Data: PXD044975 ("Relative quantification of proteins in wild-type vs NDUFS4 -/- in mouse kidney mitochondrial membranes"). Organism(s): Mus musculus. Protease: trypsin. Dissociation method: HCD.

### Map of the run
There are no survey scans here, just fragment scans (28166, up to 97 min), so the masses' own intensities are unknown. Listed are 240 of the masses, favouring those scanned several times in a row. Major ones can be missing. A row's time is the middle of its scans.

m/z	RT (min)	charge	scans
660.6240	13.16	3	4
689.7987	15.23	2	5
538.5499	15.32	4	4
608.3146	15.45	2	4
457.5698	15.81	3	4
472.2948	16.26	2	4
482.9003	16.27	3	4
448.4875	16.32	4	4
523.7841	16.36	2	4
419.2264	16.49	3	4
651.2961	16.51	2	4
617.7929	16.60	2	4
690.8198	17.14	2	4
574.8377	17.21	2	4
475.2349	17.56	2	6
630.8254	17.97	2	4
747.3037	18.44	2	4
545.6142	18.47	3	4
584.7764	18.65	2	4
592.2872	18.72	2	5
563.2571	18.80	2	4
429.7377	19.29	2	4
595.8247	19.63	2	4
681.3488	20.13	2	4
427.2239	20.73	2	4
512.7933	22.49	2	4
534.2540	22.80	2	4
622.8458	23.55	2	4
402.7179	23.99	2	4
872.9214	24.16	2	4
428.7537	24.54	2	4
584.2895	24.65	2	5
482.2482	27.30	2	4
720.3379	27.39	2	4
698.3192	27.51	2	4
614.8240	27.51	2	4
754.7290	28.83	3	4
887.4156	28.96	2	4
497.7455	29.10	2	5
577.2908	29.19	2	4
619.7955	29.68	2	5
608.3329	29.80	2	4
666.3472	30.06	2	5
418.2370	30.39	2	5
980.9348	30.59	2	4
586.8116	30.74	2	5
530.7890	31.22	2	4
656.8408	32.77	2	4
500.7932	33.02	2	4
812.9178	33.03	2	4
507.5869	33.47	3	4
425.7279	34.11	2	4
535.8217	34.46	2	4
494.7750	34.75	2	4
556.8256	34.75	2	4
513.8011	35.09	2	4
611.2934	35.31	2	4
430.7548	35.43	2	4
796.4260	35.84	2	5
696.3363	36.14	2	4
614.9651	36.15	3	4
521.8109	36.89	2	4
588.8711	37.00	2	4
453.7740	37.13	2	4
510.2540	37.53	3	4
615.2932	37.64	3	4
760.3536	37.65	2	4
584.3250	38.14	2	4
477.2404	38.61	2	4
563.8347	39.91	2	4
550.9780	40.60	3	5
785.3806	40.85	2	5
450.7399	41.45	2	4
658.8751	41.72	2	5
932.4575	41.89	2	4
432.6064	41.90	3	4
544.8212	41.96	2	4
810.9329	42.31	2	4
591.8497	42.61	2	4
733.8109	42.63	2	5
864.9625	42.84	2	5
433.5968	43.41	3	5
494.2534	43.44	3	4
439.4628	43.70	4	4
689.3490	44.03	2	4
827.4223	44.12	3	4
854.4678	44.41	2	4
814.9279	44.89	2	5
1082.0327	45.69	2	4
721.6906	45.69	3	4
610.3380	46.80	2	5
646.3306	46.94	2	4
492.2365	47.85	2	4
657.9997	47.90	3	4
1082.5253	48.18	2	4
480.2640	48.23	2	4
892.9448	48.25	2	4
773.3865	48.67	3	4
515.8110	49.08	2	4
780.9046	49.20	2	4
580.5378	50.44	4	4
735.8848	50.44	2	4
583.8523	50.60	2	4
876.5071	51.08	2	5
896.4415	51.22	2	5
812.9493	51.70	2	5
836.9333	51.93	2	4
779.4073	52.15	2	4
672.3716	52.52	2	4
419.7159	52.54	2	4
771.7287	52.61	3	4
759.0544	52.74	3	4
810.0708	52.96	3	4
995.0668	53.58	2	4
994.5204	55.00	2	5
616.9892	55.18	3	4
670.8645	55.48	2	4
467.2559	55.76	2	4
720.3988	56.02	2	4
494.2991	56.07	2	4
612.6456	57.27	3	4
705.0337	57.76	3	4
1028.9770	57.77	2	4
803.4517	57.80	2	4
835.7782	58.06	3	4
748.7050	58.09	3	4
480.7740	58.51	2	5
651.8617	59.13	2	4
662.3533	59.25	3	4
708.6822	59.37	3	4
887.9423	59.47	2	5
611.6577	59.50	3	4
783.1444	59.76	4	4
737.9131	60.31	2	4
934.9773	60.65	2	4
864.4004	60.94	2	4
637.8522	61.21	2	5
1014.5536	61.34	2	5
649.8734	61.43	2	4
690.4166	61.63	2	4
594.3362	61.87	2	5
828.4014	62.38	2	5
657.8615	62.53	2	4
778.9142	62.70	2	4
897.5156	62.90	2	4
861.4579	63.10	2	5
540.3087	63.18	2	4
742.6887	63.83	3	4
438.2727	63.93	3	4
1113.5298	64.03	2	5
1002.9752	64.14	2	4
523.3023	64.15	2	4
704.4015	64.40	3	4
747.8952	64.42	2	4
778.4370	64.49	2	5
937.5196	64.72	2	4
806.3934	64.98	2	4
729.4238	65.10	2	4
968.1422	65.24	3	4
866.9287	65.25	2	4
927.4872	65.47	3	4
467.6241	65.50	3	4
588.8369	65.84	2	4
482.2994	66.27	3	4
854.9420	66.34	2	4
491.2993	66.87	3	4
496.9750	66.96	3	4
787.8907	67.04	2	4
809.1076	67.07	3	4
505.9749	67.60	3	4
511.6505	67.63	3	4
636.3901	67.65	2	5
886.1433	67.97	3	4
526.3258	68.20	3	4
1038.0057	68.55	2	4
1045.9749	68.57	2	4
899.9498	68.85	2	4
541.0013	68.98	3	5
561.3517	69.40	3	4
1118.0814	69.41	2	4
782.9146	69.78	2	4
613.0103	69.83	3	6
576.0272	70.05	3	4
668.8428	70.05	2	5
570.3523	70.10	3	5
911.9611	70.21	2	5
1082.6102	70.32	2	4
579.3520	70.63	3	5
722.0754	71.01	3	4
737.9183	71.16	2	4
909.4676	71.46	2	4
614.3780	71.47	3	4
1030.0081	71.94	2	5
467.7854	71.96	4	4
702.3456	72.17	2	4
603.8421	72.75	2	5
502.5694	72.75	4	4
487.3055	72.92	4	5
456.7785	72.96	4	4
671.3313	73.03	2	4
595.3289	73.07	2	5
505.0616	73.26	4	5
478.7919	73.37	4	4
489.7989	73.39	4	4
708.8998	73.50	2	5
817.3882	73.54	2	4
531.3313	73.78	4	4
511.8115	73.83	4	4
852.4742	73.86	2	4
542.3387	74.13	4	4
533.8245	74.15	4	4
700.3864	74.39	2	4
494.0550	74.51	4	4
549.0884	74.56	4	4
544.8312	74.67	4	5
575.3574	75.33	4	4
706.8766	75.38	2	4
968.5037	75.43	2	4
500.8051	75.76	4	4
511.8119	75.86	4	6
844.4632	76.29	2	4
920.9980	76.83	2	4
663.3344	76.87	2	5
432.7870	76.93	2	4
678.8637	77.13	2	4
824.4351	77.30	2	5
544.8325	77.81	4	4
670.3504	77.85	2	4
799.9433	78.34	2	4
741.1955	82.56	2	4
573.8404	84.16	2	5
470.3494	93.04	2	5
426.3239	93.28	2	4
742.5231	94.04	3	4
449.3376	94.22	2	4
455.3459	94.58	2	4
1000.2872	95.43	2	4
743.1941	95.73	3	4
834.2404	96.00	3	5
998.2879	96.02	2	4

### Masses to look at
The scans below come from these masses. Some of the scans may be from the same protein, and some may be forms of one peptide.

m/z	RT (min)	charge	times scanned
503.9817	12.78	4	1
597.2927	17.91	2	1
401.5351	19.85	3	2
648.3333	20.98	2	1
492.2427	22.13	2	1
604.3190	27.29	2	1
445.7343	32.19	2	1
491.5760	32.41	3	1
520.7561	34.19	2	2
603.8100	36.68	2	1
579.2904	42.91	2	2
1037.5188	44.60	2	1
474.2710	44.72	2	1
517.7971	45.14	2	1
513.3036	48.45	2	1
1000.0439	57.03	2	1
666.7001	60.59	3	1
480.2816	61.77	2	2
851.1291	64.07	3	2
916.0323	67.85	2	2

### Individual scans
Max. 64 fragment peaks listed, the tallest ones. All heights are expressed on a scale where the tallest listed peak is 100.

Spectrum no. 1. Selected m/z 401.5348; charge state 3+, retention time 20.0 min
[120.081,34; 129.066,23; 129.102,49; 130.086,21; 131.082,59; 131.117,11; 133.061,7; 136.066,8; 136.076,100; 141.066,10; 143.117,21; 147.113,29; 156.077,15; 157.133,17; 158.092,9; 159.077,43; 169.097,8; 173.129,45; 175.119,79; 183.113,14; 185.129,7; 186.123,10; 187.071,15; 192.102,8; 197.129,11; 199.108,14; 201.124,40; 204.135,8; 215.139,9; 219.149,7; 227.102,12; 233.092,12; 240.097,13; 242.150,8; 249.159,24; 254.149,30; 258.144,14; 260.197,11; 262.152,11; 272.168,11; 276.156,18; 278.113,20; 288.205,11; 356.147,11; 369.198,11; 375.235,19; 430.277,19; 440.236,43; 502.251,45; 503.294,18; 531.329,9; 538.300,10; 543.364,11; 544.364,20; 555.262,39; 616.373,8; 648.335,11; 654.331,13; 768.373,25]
Ion assignments:
175.119 y1 +R
369.198 y3 +GH
440.236 y4 +A
555.262 y5 +D
654.331 y6 +V
768.373 y7 +N
159.077 b2 +SA
648.335 b6
158.092 y1-NH3
141.066 b2-H2O
254.149 b3-H2O
131.082 a2
136.076 immonium Y
Assignment: SALYNVDAGHR
Probability correct: 99%
Lower-ranked matches: n/a
Protein: Prohibitin 1 (Phb1, P67778)

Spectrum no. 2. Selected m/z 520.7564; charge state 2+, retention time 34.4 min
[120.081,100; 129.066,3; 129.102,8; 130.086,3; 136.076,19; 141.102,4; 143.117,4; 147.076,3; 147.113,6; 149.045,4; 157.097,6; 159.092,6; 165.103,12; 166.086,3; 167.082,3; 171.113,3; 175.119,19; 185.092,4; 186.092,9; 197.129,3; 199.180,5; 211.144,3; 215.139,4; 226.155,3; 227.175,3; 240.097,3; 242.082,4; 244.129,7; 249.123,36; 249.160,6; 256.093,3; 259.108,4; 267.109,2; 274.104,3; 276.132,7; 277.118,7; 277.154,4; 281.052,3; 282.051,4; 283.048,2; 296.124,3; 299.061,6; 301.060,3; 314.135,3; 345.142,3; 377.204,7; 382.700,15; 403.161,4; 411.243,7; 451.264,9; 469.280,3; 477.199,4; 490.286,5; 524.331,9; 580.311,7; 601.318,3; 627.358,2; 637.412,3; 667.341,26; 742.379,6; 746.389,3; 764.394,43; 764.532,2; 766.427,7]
Ion assignments:
175.119 y1 +R
451.264 y3 +YI
580.311 y4 +E
667.341 y5 +S
764.394 y6 +P
382.700 y6^2
277.118 b2 +FE
746.389 y6-H2O
259.108 b2-H2O
249.123 a2
157.097 int. PS-CO
167.082 int. PS-H2O
185.092 int. PS
249.160 int. YI-CO
277.154 int. YI
296.124 int. EPS-H2O
314.135 int. EPS
477.199 int. PSEY
120.081 immonium F
136.076 immonium Y
Assignment: FEPSEYIR
Probability correct: 98%
Lower-ranked matches: n/a
Protein: Aconitate hydratase, mitochondrial (Aco2, Q99KI0)

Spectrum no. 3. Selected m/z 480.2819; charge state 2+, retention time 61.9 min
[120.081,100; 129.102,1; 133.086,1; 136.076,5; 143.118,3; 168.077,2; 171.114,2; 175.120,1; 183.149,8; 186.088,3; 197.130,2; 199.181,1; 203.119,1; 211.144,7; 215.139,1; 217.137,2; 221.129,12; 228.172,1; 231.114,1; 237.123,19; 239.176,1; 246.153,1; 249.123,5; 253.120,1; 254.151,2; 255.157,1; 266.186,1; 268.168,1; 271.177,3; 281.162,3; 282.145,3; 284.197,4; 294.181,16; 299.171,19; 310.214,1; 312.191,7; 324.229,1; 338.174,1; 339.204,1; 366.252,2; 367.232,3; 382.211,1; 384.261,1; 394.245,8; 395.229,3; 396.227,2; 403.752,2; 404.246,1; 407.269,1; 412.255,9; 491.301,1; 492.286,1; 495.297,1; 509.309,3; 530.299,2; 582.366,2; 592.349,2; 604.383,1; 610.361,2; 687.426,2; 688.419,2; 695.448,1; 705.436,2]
Ion assignments:
237.123 y2 +FA
338.174 y3 +T
186.088 b2 +QG
299.171 b3 +L
412.255 b4 +L
509.309 b5 +P
530.299 y5-H2O
168.077 b2-H2O
281.162 b3-H2O
282.145 b3-NH3
394.245 b4-H2O
395.229 b4-NH3
491.301 b5-H2O
492.286 b5-NH3
604.383 b6-H2O
705.436 b7-H2O
271.177 a3
384.261 a4
143.118 int. GL-CO
171.114 int. GL
183.149 int. LP-CO
197.130 int. LT-H2O
211.144 int. LP
215.139 int. LT
221.129 int. TF-CO
231.114 int. TF-H2O
249.123 int. TF
284.197 int. GLL
294.181 int. PLT-H2O
312.191 int. PLT
324.229 int. LLP
120.081 immonium F
Assignment: QGLLPLTFA
Probability correct: 99%
Lower-ranked matches: n/a
Protein: Aconitate hydratase, mitochondrial (Aco2, Q99KI0)

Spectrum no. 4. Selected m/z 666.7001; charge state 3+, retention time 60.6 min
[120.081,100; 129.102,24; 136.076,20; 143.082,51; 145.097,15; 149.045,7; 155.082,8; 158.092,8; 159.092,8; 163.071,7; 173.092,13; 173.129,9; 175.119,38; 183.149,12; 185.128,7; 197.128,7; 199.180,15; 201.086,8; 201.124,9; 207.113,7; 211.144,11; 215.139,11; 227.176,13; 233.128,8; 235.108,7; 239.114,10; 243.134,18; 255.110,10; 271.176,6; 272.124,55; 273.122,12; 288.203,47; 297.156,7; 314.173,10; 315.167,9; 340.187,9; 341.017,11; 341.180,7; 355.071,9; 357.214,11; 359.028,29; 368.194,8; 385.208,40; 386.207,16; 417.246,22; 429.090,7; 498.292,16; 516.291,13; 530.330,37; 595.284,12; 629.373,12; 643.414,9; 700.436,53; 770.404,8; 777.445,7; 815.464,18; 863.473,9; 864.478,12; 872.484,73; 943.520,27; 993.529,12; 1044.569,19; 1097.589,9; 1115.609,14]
Ion assignments:
175.119 y1 +R
288.203 y2 +L
417.246 y3 +E
530.330 y4 +I
643.414 y5 +L
700.436 y6 +G
815.464 y7 +D
872.484 y8 +G
943.520 y9 +A
1044.569 y10 +T
1115.609 y11 +A
143.082 b2 +AA
272.124 b3 +E
385.208 b4 +L
498.292 b5 +I
770.404 b8 +ANS
158.092 y1-NH3
271.176 y2-NH3
1097.589 y11-H2O
357.214 a4
145.097 int. AT-CO
155.082 int. AT-H2O
173.092 int. AT
173.129 int. SL-CO
185.128 int. IA
199.180 int. LI-CO
201.086 int. AE
201.124 int. SL
215.139 int. EL-CO
227.176 int. LI
243.134 int. EL
297.156 int. NSL-H2O
314.173 int. AEL
315.167 int. NSL
386.207 int. IANS
Assignment: AAELIANSLATAGDGLIELR
Probability correct: 99%
Lower-ranked matches: n/a
Protein: Prohibitin 1 (Phb1, P67778)
Likely also present: THNLEPYFESFINNLR (3+, m/z 665.33): b2 239.114, y4 516.291, b5 595.284, y5 629.373, y7 863.473

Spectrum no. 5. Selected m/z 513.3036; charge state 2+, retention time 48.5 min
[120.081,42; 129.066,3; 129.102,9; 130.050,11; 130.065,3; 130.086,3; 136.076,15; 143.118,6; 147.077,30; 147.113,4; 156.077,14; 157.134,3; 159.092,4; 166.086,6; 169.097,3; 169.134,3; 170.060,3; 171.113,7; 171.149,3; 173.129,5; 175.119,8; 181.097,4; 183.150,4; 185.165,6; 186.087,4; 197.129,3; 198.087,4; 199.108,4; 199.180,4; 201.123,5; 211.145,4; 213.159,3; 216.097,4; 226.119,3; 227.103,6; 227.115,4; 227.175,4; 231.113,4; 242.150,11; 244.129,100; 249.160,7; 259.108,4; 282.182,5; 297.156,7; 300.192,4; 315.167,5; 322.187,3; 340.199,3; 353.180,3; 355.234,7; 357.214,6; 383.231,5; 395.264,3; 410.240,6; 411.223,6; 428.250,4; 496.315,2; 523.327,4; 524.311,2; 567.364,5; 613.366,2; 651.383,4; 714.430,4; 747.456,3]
Ion assignments:
147.077 y1 +Q
244.129 y2 +P
357.214 y3 +L
216.097 b2 +QS
315.167 b3 +V
428.250 b4 +L
129.066 y1-H2O
130.050 y1-NH3
226.119 y2-H2O
227.103 y2-NH3
198.087 b2-H2O
297.156 b3-H2O
410.240 b4-H2O
411.223 b4-NH3
523.327 b5-H2O
524.311 b5-NH3
651.383 b6-H2O
183.150 int. LP-CO
185.165 int. VL-CO
199.180 int. LL-CO
211.145 int. LP
213.159 int. VL
227.175 int. LL
242.150 int. LQ
282.182 int. SVL-H2O
300.192 int. SVL
355.234 int. LLQ
Assignment: QSVLLQLPQ
Probability correct: 99%
Lower-ranked matches: n/a
Protein: Prohibitin 1 (Phb1, P67778)

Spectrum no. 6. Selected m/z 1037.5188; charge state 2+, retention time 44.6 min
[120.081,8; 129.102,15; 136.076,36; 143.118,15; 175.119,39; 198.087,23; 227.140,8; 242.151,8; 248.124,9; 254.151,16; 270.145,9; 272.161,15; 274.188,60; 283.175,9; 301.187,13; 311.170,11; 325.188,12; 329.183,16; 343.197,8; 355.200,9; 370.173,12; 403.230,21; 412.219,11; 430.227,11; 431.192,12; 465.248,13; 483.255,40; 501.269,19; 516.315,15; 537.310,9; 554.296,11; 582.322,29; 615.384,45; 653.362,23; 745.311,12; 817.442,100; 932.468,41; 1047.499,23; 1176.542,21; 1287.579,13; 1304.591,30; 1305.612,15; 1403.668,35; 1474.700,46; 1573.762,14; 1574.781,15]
Ion assignments:
175.119 y1 +R
274.188 y2 +V
403.230 y3 +E
516.315 y4 +I
615.384 y5 +V
817.442 y7 +SD
932.468 y8 +N(+0.98)
1047.499 y9 +D
1176.542 y10 +E
1304.591 y11 +Q
1403.668 y12 +V
1474.700 y13 +A
1573.762 y14 +V
329.183 b4
430.227 b5 +T
501.269 b6 +A
1287.579 y11-NH3
198.087 b3-H2O
311.170 b4-H2O
412.219 b5-H2O
483.255 b6-H2O
582.322 b7-H2O
653.362 b8-H2O
301.187 a4
242.151 int. AVA
254.151 int. TGL-H2O
272.161 int. TGL
343.197 int. GLTA
Assignment: GTGLTAVAVQEDN(+0.98)SDVIEVR
Probability correct: 99%
Lower-ranked matches: n/a
Protein: Sushi domain-containing protein 2 (Susd2, Q9DBX3)

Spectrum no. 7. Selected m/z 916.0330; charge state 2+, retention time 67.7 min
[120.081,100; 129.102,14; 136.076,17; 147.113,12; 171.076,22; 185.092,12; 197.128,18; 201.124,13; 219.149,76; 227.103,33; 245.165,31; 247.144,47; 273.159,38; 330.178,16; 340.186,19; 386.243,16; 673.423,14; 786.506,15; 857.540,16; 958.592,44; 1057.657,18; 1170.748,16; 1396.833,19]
Ion assignments:
147.113 y1 +K
673.423 y7
786.506 y8 +L
857.540 y9 +A
958.592 y10 +T
1057.657 y11 +V
1170.748 y12 +I
1396.833 y14 +PE
247.144 b2 +FV
129.102 y1-H2O
330.178 b3-H2O
219.149 a2
185.092 int. SP
201.124 int. VT
227.103 int. PE
340.186 int. PEI
120.081 immonium F
Assignment: FVTSPEIVTALAIAGTLK
Probability correct: 99%
Lower-ranked matches: n/a
Protein: Aconitate hydratase, mitochondrial (Aco2, Q99KI0)

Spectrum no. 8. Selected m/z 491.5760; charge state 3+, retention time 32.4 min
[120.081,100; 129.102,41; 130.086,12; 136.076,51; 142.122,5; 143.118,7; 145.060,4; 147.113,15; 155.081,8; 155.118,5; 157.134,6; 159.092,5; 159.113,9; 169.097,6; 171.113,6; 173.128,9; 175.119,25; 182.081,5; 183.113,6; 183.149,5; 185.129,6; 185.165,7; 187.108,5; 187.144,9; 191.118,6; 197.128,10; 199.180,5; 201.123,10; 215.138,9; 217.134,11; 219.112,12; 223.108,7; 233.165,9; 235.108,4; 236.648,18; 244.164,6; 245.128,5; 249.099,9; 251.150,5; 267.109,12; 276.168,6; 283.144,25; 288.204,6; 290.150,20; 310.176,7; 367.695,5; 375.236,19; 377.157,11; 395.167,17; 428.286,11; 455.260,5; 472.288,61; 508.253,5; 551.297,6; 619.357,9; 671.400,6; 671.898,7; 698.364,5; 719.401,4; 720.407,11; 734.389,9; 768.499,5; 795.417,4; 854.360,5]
Ion assignments:
175.119 y1 +R
288.204 y2 +L
375.236 y3 +S
472.288 y4 +P
236.648 y4^2
619.357 y5 +F
734.389 y6 +D
367.695 y6^2
267.109 b2 +EH
395.167 b3 +Q
508.253 b4 +I
854.360 b8
455.260 y4-NH3
249.099 b2-H2O
377.157 b3-H2O
145.060 int. SG
173.128 int. IS-CO
183.113 int. IS-H2O
201.123 int. IS
217.134 int. FP-CO
245.128 int. FP
120.081 immonium F
Assignment: EHQISSGDFPSLR
Probability correct: 99%
Lower-ranked matches: n/a
Protein: EH domain-containing protein 1 (Ehd1, Q9WVK4)

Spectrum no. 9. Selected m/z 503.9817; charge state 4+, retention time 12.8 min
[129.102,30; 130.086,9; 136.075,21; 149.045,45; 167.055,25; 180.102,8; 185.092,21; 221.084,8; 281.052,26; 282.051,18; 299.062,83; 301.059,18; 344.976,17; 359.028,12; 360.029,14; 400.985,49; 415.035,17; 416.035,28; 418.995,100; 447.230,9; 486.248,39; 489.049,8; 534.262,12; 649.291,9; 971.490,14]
Ion assignments:
447.230 y4
534.262 y5 +S
649.291 y6 +D
971.490 y9 +PPK
486.248 y9^2
185.092 a2
136.075 immonium Y
Assignment: DPGQDTYQHPPKDSSGQR
Probability correct: 60%
Lower-ranked matches: n/a
Protein: Aconitate hydratase, mitochondrial (Aco2, Q99KI0), if the peptide is right

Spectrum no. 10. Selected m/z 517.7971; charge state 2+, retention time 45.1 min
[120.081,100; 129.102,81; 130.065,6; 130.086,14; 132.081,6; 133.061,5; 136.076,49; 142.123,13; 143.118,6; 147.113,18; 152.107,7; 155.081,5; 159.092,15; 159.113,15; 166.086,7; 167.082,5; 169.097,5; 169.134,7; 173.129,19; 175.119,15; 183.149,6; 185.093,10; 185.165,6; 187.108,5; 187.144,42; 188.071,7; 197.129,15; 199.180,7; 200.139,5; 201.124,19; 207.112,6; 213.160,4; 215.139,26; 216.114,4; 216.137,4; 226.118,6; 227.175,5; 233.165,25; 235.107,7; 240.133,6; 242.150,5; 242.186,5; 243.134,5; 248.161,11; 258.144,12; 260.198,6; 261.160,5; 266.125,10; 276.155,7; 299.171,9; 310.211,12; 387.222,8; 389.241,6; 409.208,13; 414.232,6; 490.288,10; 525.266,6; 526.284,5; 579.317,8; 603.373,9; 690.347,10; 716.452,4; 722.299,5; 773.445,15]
Ion assignments:
166.086 y1 +F
409.208 y3 +KD
579.317 y5 +GL
215.139 b2 +LT
690.347 y6-NH3
197.129 b2-H2O
310.211 b3-H2O
187.144 a2
299.171 int. IQG
414.232 int. GLKD
120.081 immonium F
Assignment: LTIQGLKDF
Probability correct: 60%
Lower-ranked matches: n/a
Protein: Aconitate hydratase, mitochondrial (Aco2, Q99KI0), if the peptide is right

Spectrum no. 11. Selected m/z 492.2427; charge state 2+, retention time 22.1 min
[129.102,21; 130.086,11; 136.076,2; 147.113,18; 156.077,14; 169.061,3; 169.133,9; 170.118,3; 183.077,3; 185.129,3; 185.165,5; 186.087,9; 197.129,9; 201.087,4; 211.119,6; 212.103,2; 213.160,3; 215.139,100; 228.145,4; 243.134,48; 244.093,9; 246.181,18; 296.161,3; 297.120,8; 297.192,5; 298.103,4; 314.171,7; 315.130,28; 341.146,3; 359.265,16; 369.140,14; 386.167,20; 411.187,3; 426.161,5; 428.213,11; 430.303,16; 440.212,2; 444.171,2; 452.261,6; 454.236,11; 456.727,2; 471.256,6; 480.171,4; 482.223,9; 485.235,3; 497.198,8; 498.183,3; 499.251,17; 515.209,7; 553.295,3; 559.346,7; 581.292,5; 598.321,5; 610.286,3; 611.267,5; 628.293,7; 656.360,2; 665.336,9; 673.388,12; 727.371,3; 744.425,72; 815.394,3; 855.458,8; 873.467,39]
Ion assignments:
815.394 y7
456.727 y8^2 +P
Assignment: APDADELPR
Probability correct: 35%
Lower-ranked matches: n/a
Protein: Aconitate hydratase, mitochondrial (Aco2, Q99KI0), if the peptide is right

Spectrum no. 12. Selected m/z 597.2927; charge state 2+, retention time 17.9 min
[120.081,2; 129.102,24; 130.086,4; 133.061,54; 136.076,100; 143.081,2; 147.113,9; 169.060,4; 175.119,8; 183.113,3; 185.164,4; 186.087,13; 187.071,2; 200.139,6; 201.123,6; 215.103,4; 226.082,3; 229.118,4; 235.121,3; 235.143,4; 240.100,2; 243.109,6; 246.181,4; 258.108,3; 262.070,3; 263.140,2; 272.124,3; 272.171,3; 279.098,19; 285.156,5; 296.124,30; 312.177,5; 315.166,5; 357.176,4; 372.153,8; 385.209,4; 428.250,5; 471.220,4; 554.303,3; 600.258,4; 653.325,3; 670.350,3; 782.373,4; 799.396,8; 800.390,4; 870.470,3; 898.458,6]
Ion assignments:
133.061 y1 +N
296.124 y2 +Y
200.139 b2 +AK
315.166 b3 +D
428.250 b4 +I
670.350 b6 +NQ
799.396 b7 +E
898.458 b8 +V
279.098 y2-NH3
183.113 b2-NH3
263.140 b5-NH3^2
653.325 b6-NH3
782.373 b7-NH3
870.470 a8
201.123 int. DI-CO
229.118 int. DI
240.100 int. QE-H2O
243.109 int. NQ
258.108 int. QE
357.176 int. QEV
372.153 int. NQE
471.220 int. DINQ
136.076 immonium Y
Assignment: AKDINQEVYN
Probability correct: 99%
Lower-ranked matches: n/a
Protein: Aconitate hydratase, mitochondrial (Aco2, Q99KI0)

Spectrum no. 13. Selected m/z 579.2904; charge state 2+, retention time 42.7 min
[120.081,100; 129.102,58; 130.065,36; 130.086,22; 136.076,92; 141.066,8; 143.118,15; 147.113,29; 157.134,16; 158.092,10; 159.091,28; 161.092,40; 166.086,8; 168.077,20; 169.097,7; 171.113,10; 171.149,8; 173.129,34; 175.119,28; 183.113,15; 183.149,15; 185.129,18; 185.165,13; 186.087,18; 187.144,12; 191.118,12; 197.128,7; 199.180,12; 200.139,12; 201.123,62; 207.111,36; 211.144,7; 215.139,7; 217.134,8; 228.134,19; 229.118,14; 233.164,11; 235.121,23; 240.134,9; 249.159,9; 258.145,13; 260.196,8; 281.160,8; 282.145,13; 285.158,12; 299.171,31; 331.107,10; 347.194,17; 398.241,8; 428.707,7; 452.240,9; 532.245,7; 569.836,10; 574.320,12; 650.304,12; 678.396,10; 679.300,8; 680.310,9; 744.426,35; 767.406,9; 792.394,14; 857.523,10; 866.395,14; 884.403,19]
Ion assignments:
161.092 y2 +AA
884.403 b8
680.310 b7-H2O
866.395 b8-H2O
207.111 a2
650.304 int. PHAGTW
120.081 immonium F
159.091 immonium W
Assignment: SFPHAGTWLAA
Probability correct: 55%
Lower-ranked matches: n/a
Protein: Sushi domain-containing protein 2 (Susd2, Q9DBX3), if the peptide is right

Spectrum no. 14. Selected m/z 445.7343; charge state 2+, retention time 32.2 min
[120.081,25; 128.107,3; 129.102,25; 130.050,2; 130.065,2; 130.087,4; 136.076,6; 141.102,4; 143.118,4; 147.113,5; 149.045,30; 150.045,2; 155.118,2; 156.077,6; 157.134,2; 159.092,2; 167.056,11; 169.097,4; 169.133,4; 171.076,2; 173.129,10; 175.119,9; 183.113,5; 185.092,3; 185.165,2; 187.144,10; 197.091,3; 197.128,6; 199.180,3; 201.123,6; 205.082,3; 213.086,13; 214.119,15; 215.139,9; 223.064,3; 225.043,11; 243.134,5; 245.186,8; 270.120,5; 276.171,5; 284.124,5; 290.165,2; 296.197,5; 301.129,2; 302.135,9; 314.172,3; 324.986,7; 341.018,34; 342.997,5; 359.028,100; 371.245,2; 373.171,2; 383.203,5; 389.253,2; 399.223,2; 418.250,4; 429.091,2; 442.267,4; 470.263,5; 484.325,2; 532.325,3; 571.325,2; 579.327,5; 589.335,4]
Ion assignments:
205.082 y2 +DA
302.135 y3 +P
373.171 y4 +A
276.171 b2 +FK
389.253 b3 +L
589.335 b5 +EA
284.124 y3-H2O
371.245 b3-H2O
571.325 b5-H2O
120.081 immonium F
Assignment: FKLEAPDA
Probability correct: 75%
Lower-ranked matches: n/a
Protein: Aconitate hydratase, mitochondrial (Aco2, Q99KI0), if the peptide is right

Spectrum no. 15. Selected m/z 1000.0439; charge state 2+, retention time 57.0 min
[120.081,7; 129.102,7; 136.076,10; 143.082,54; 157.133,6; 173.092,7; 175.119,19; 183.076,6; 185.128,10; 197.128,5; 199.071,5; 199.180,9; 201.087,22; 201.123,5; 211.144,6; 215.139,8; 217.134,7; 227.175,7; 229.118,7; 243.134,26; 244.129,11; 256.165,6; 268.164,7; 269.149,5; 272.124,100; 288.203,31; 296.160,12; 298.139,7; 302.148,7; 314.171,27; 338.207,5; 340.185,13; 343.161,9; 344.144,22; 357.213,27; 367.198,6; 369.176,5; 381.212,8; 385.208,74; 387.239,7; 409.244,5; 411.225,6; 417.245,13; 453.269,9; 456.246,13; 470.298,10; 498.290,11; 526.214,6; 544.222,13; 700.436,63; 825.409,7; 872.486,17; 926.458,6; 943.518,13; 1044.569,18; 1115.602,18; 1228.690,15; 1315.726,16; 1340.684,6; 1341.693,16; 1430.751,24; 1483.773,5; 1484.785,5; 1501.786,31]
Compared with scan 4, the neutral mass is about 0.99 Da heavier. The peaks in common include that scan's y1, y2, y3, y6, y8, y9, y10 and y11.
Ion assignments:
175.119 y1 +R
288.203 y2 +L
417.245 y3 +E
700.436 y6 +GLI
872.486 y8 +GD
943.518 y9 +A
1044.569 y10 +T
1115.602 y11 +A
1228.690 y12 +L
1315.726 y13 +S
1430.751 y14 +N(+0.98)
1501.786 y15 +A
143.082 b2 +AA
272.124 b3 +E
385.208 b4 +L
498.290 b5 +I
1483.773 y15-H2O
367.198 b4-H2O
244.129 a3
357.213 a4
470.298 a5
157.133 int. IA-CO
173.092 int. AT
183.076 int. AE-H2O
185.128 int. IA
199.180 int. LI-CO
201.087 int. AE
201.123 int. SL
215.139 int. EL-CO
227.175 int. LI
243.134 int. EL
296.160 int. AEL-H2O
314.171 int. AEL
343.161 int. GDGL
1484.785 y15-H2O isotope
Assignment: AAELIAN(+0.98)SLATAGDGLIELR
Probability correct: 99%
Lower-ranked matches: n/a
Protein: Prohibitin 1 (Phb1, P67778)

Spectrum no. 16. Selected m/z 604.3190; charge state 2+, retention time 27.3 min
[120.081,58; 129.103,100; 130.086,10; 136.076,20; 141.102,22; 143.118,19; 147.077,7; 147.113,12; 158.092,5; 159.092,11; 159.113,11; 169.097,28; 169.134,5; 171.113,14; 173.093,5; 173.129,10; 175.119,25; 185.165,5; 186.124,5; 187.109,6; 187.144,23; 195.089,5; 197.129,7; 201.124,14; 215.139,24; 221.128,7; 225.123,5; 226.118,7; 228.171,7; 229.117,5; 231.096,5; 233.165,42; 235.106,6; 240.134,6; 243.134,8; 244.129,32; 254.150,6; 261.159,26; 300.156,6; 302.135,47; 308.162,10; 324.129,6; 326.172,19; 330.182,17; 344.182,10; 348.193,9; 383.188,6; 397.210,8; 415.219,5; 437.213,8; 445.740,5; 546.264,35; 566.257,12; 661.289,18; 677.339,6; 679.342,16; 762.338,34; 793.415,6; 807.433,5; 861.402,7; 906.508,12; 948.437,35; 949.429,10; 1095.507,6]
Ion assignments: -
Assignment: no confident match

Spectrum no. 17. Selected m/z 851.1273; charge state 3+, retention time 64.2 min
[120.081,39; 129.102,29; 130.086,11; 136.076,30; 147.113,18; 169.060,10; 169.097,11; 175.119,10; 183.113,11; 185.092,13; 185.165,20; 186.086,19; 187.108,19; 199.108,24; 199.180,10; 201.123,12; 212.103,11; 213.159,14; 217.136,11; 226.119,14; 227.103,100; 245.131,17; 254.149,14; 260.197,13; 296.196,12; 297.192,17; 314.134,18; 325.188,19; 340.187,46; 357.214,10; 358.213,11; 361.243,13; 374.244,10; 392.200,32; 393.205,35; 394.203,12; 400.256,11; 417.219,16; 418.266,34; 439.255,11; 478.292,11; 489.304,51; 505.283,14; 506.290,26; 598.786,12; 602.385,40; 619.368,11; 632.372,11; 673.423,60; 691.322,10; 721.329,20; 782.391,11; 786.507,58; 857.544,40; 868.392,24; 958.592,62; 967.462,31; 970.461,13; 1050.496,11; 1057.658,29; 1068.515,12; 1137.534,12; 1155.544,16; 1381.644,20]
Compared with scan 7, the neutral mass is about 720.31 Da heavier. Recurring here: that scan's y1, y7, y8, y9, y10 and y11. Moved by the same mass: scan 7's b2 to 967.462 (b9 here).
Ion assignments:
147.113 y1 +K
260.197 y2 +L
361.243 y3 +T
418.266 y4 +G
489.304 y5 +A
602.385 y6 +I
673.423 y7 +A
786.507 y8 +L
857.544 y9 +A
958.592 y10 +T
1057.658 y11 +V
186.086 b2 +AN
721.329 b7
868.392 b8 +F
967.462 b9 +V
1068.515 b10 +T
1155.544 b11 +S
1381.644 b13 +PE
691.322 b13^2
129.102 y1-H2O
130.086 y1-NH3
400.256 y4-H2O
201.123 y4-NH3^2
169.060 b2-NH3
1050.496 b10-H2O
1137.534 b11-H2O
185.092 int. SP
185.165 int. IV-CO
199.108 int. PE-CO
212.103 int. NP
213.159 int. IV
227.103 int. PE
314.134 int. SPE
340.187 int. PEI
357.214 int. TALA
439.255 int. PEIV
120.081 immonium F
Assignment: ANPETHAFVTSPEIVTALAIAGTLK
Probability correct: 99%
Lower-ranked matches: n/a
Protein: Aconitate hydratase, mitochondrial (Aco2, Q99KI0)

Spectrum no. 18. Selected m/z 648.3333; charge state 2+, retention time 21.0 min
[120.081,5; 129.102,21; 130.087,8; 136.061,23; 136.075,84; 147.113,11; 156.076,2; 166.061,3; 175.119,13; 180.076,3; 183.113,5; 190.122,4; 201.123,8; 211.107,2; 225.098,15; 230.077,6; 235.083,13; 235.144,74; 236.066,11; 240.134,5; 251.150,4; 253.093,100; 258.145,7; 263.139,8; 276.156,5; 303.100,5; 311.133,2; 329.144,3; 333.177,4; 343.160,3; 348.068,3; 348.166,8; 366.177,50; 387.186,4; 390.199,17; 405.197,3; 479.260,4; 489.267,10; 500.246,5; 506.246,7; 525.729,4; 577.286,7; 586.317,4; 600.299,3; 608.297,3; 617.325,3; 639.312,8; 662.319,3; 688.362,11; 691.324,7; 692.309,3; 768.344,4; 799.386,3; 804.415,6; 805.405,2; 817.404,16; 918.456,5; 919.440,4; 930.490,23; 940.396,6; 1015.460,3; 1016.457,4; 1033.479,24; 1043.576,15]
Ion assignments:
147.113 y1 +K
276.156 y2 +E
333.177 y3 +G
390.199 y4 +G
489.267 y5 +V
617.325 y6 +Q
688.362 y7 +A
817.404 y8 +E
930.490 y9 +I
1043.576 y10 +L
253.093 b2 +DH
366.177 b3 +L
479.260 b4 +I
129.102 y1-H2O
130.087 y1-NH3
258.145 y2-H2O
600.299 y6-NH3
235.083 b2-H2O
348.166 b3-H2O
225.098 a2
251.150 int. HL
311.133 int. EAQ-H2O
329.144 int. EAQ
343.160 int. VGGE
Assignment: DHLIEAQVGGEK
Probability correct: 99%
Lower-ranked matches: n/a
Protein: Aconitate hydratase, mitochondrial (Aco2, Q99KI0)

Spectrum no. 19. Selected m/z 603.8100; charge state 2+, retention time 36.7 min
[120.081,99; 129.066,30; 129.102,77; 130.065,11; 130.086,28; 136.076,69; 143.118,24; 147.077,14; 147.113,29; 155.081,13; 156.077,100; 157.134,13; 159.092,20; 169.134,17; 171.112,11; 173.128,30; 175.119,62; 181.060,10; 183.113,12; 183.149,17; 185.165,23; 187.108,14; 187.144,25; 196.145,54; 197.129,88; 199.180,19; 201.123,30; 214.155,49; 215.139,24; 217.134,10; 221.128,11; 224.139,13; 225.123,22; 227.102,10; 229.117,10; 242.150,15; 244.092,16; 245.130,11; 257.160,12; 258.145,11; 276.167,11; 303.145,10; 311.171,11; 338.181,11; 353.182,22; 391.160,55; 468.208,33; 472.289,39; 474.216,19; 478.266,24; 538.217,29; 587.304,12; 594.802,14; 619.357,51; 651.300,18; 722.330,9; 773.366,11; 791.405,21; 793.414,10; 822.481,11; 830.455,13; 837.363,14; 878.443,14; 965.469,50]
Compared with scan 8, the neutral mass is about 266.10 Da lighter. The peaks in common include that scan's y1, y4 and y5. Moved by the same mass: scan 8's b4 to 242.150 (b2 here).
Ion assignments:
175.119 y1 +R
472.289 y4 +PSL
619.357 y5 +F
791.405 y7 +GD
878.443 y8 +S
965.469 y9 +S
242.150 b2 +QI
224.139 b2-H2O
225.123 b2-NH3
311.171 b3-H2O
214.155 a2
594.802 prec-H2O^2
120.081 immonium F
Assignment: QISSGDFPSLR
Probability correct: 99%
Lower-ranked matches: n/a
Protein: EH domain-containing protein 1 (Ehd1, Q9WVK4)

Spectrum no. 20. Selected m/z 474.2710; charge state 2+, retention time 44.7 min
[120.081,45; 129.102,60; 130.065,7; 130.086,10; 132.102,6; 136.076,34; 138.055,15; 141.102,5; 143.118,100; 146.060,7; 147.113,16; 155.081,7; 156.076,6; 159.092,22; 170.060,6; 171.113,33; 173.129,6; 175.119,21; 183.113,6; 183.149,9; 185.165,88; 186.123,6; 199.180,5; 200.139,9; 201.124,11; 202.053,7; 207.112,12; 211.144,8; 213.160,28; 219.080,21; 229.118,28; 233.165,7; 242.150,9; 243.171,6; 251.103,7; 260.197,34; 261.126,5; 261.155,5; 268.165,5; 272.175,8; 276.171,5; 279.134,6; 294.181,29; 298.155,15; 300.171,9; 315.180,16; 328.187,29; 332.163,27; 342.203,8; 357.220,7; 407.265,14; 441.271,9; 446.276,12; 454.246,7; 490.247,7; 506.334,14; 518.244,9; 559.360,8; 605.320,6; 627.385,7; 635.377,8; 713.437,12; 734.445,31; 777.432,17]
Ion assignments:
132.102 y1 +L
260.197 y2 +K
446.276 y3 +W
559.360 y4 +L
777.432 y6 +AM(+15.99)
171.113 b2 +AV
242.150 b3 +A
243.171 y2-NH3
713.437 y6-CH4SO
143.118 a2
332.163 int. AM(+15.99)L
518.244 int. AM(+15.99)LW
159.092 immonium W
Assignment: AVAM(+15.99)LWKL
Probability correct: 99%
Lower-ranked matches: n/a
Protein: Succinate dehydrogenase [ubiquinone] cytochrome b small subunit, mitochondrial (Sdhd, Q9CXV1)

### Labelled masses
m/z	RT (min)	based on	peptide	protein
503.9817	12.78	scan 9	DPGQDTYQHPPKDSSGQR (uncertain)	Aco2, if the peptide is right
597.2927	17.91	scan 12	AKDINQEVYN	Aco2
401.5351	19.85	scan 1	SALYNVDAGHR	Phb1
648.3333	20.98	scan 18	DHLIEAQVGGEK	Aco2
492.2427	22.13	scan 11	APDADELPR (only a guess)	Aco2, if the peptide is right
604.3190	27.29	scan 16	unknown	-
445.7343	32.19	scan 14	FKLEAPDA (uncertain)	Aco2, if the peptide is right
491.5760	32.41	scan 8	EHQISSGDFPSLR	Ehd1
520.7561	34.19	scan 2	FEPSEYIR	Aco2
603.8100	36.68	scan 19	QISSGDFPSLR	Ehd1
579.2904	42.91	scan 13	SFPHAGTWLAA (uncertain)	Susd2, if the peptide is right
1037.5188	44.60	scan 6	GTGLTAVAVQEDN(+0.98)SDVIEVR	Susd2
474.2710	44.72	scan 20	AVAM(+15.99)LWKL	Sdhd
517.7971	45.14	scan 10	LTIQGLKDF (uncertain)	Aco2, if the peptide is right
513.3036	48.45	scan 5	QSVLLQLPQ	Phb1
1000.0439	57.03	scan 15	AAELIAN(+0.98)SLATAGDGLIELR	Phb1
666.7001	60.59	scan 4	AAELIANSLATAGDGLIELR	Phb1
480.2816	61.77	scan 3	QGLLPLTFA	Aco2
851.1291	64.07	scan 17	ANPETHAFVTSPEIVTALAIAGTLK	Aco2
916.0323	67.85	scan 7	FVTSPEIVTALAIAGTLK	Aco2

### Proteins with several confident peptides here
- Scans 1, 4, 5 and 15: 3 peptides of Prohibitin 1 (Phb1, P67778). These scans cover residues 25-35, 220-239 and 264-272 of its 272 residues.
- Scans 2, 3, 7, 12, 17 and 18: 6 peptides of Aconitate hydratase, mitochondrial (Aco2, Q99KI0). These scans cover residues 37-44, 127-138, 143-152, 482-506 and 702-710 of its 780 residues. Scans 9, 10, 11 and 14 may belong here too.
- Scans 8 and 19: 2 peptides of EH domain-containing protein 1 (Ehd1, Q9WVK4). These scans cover residues 345-357 of its 534 residues.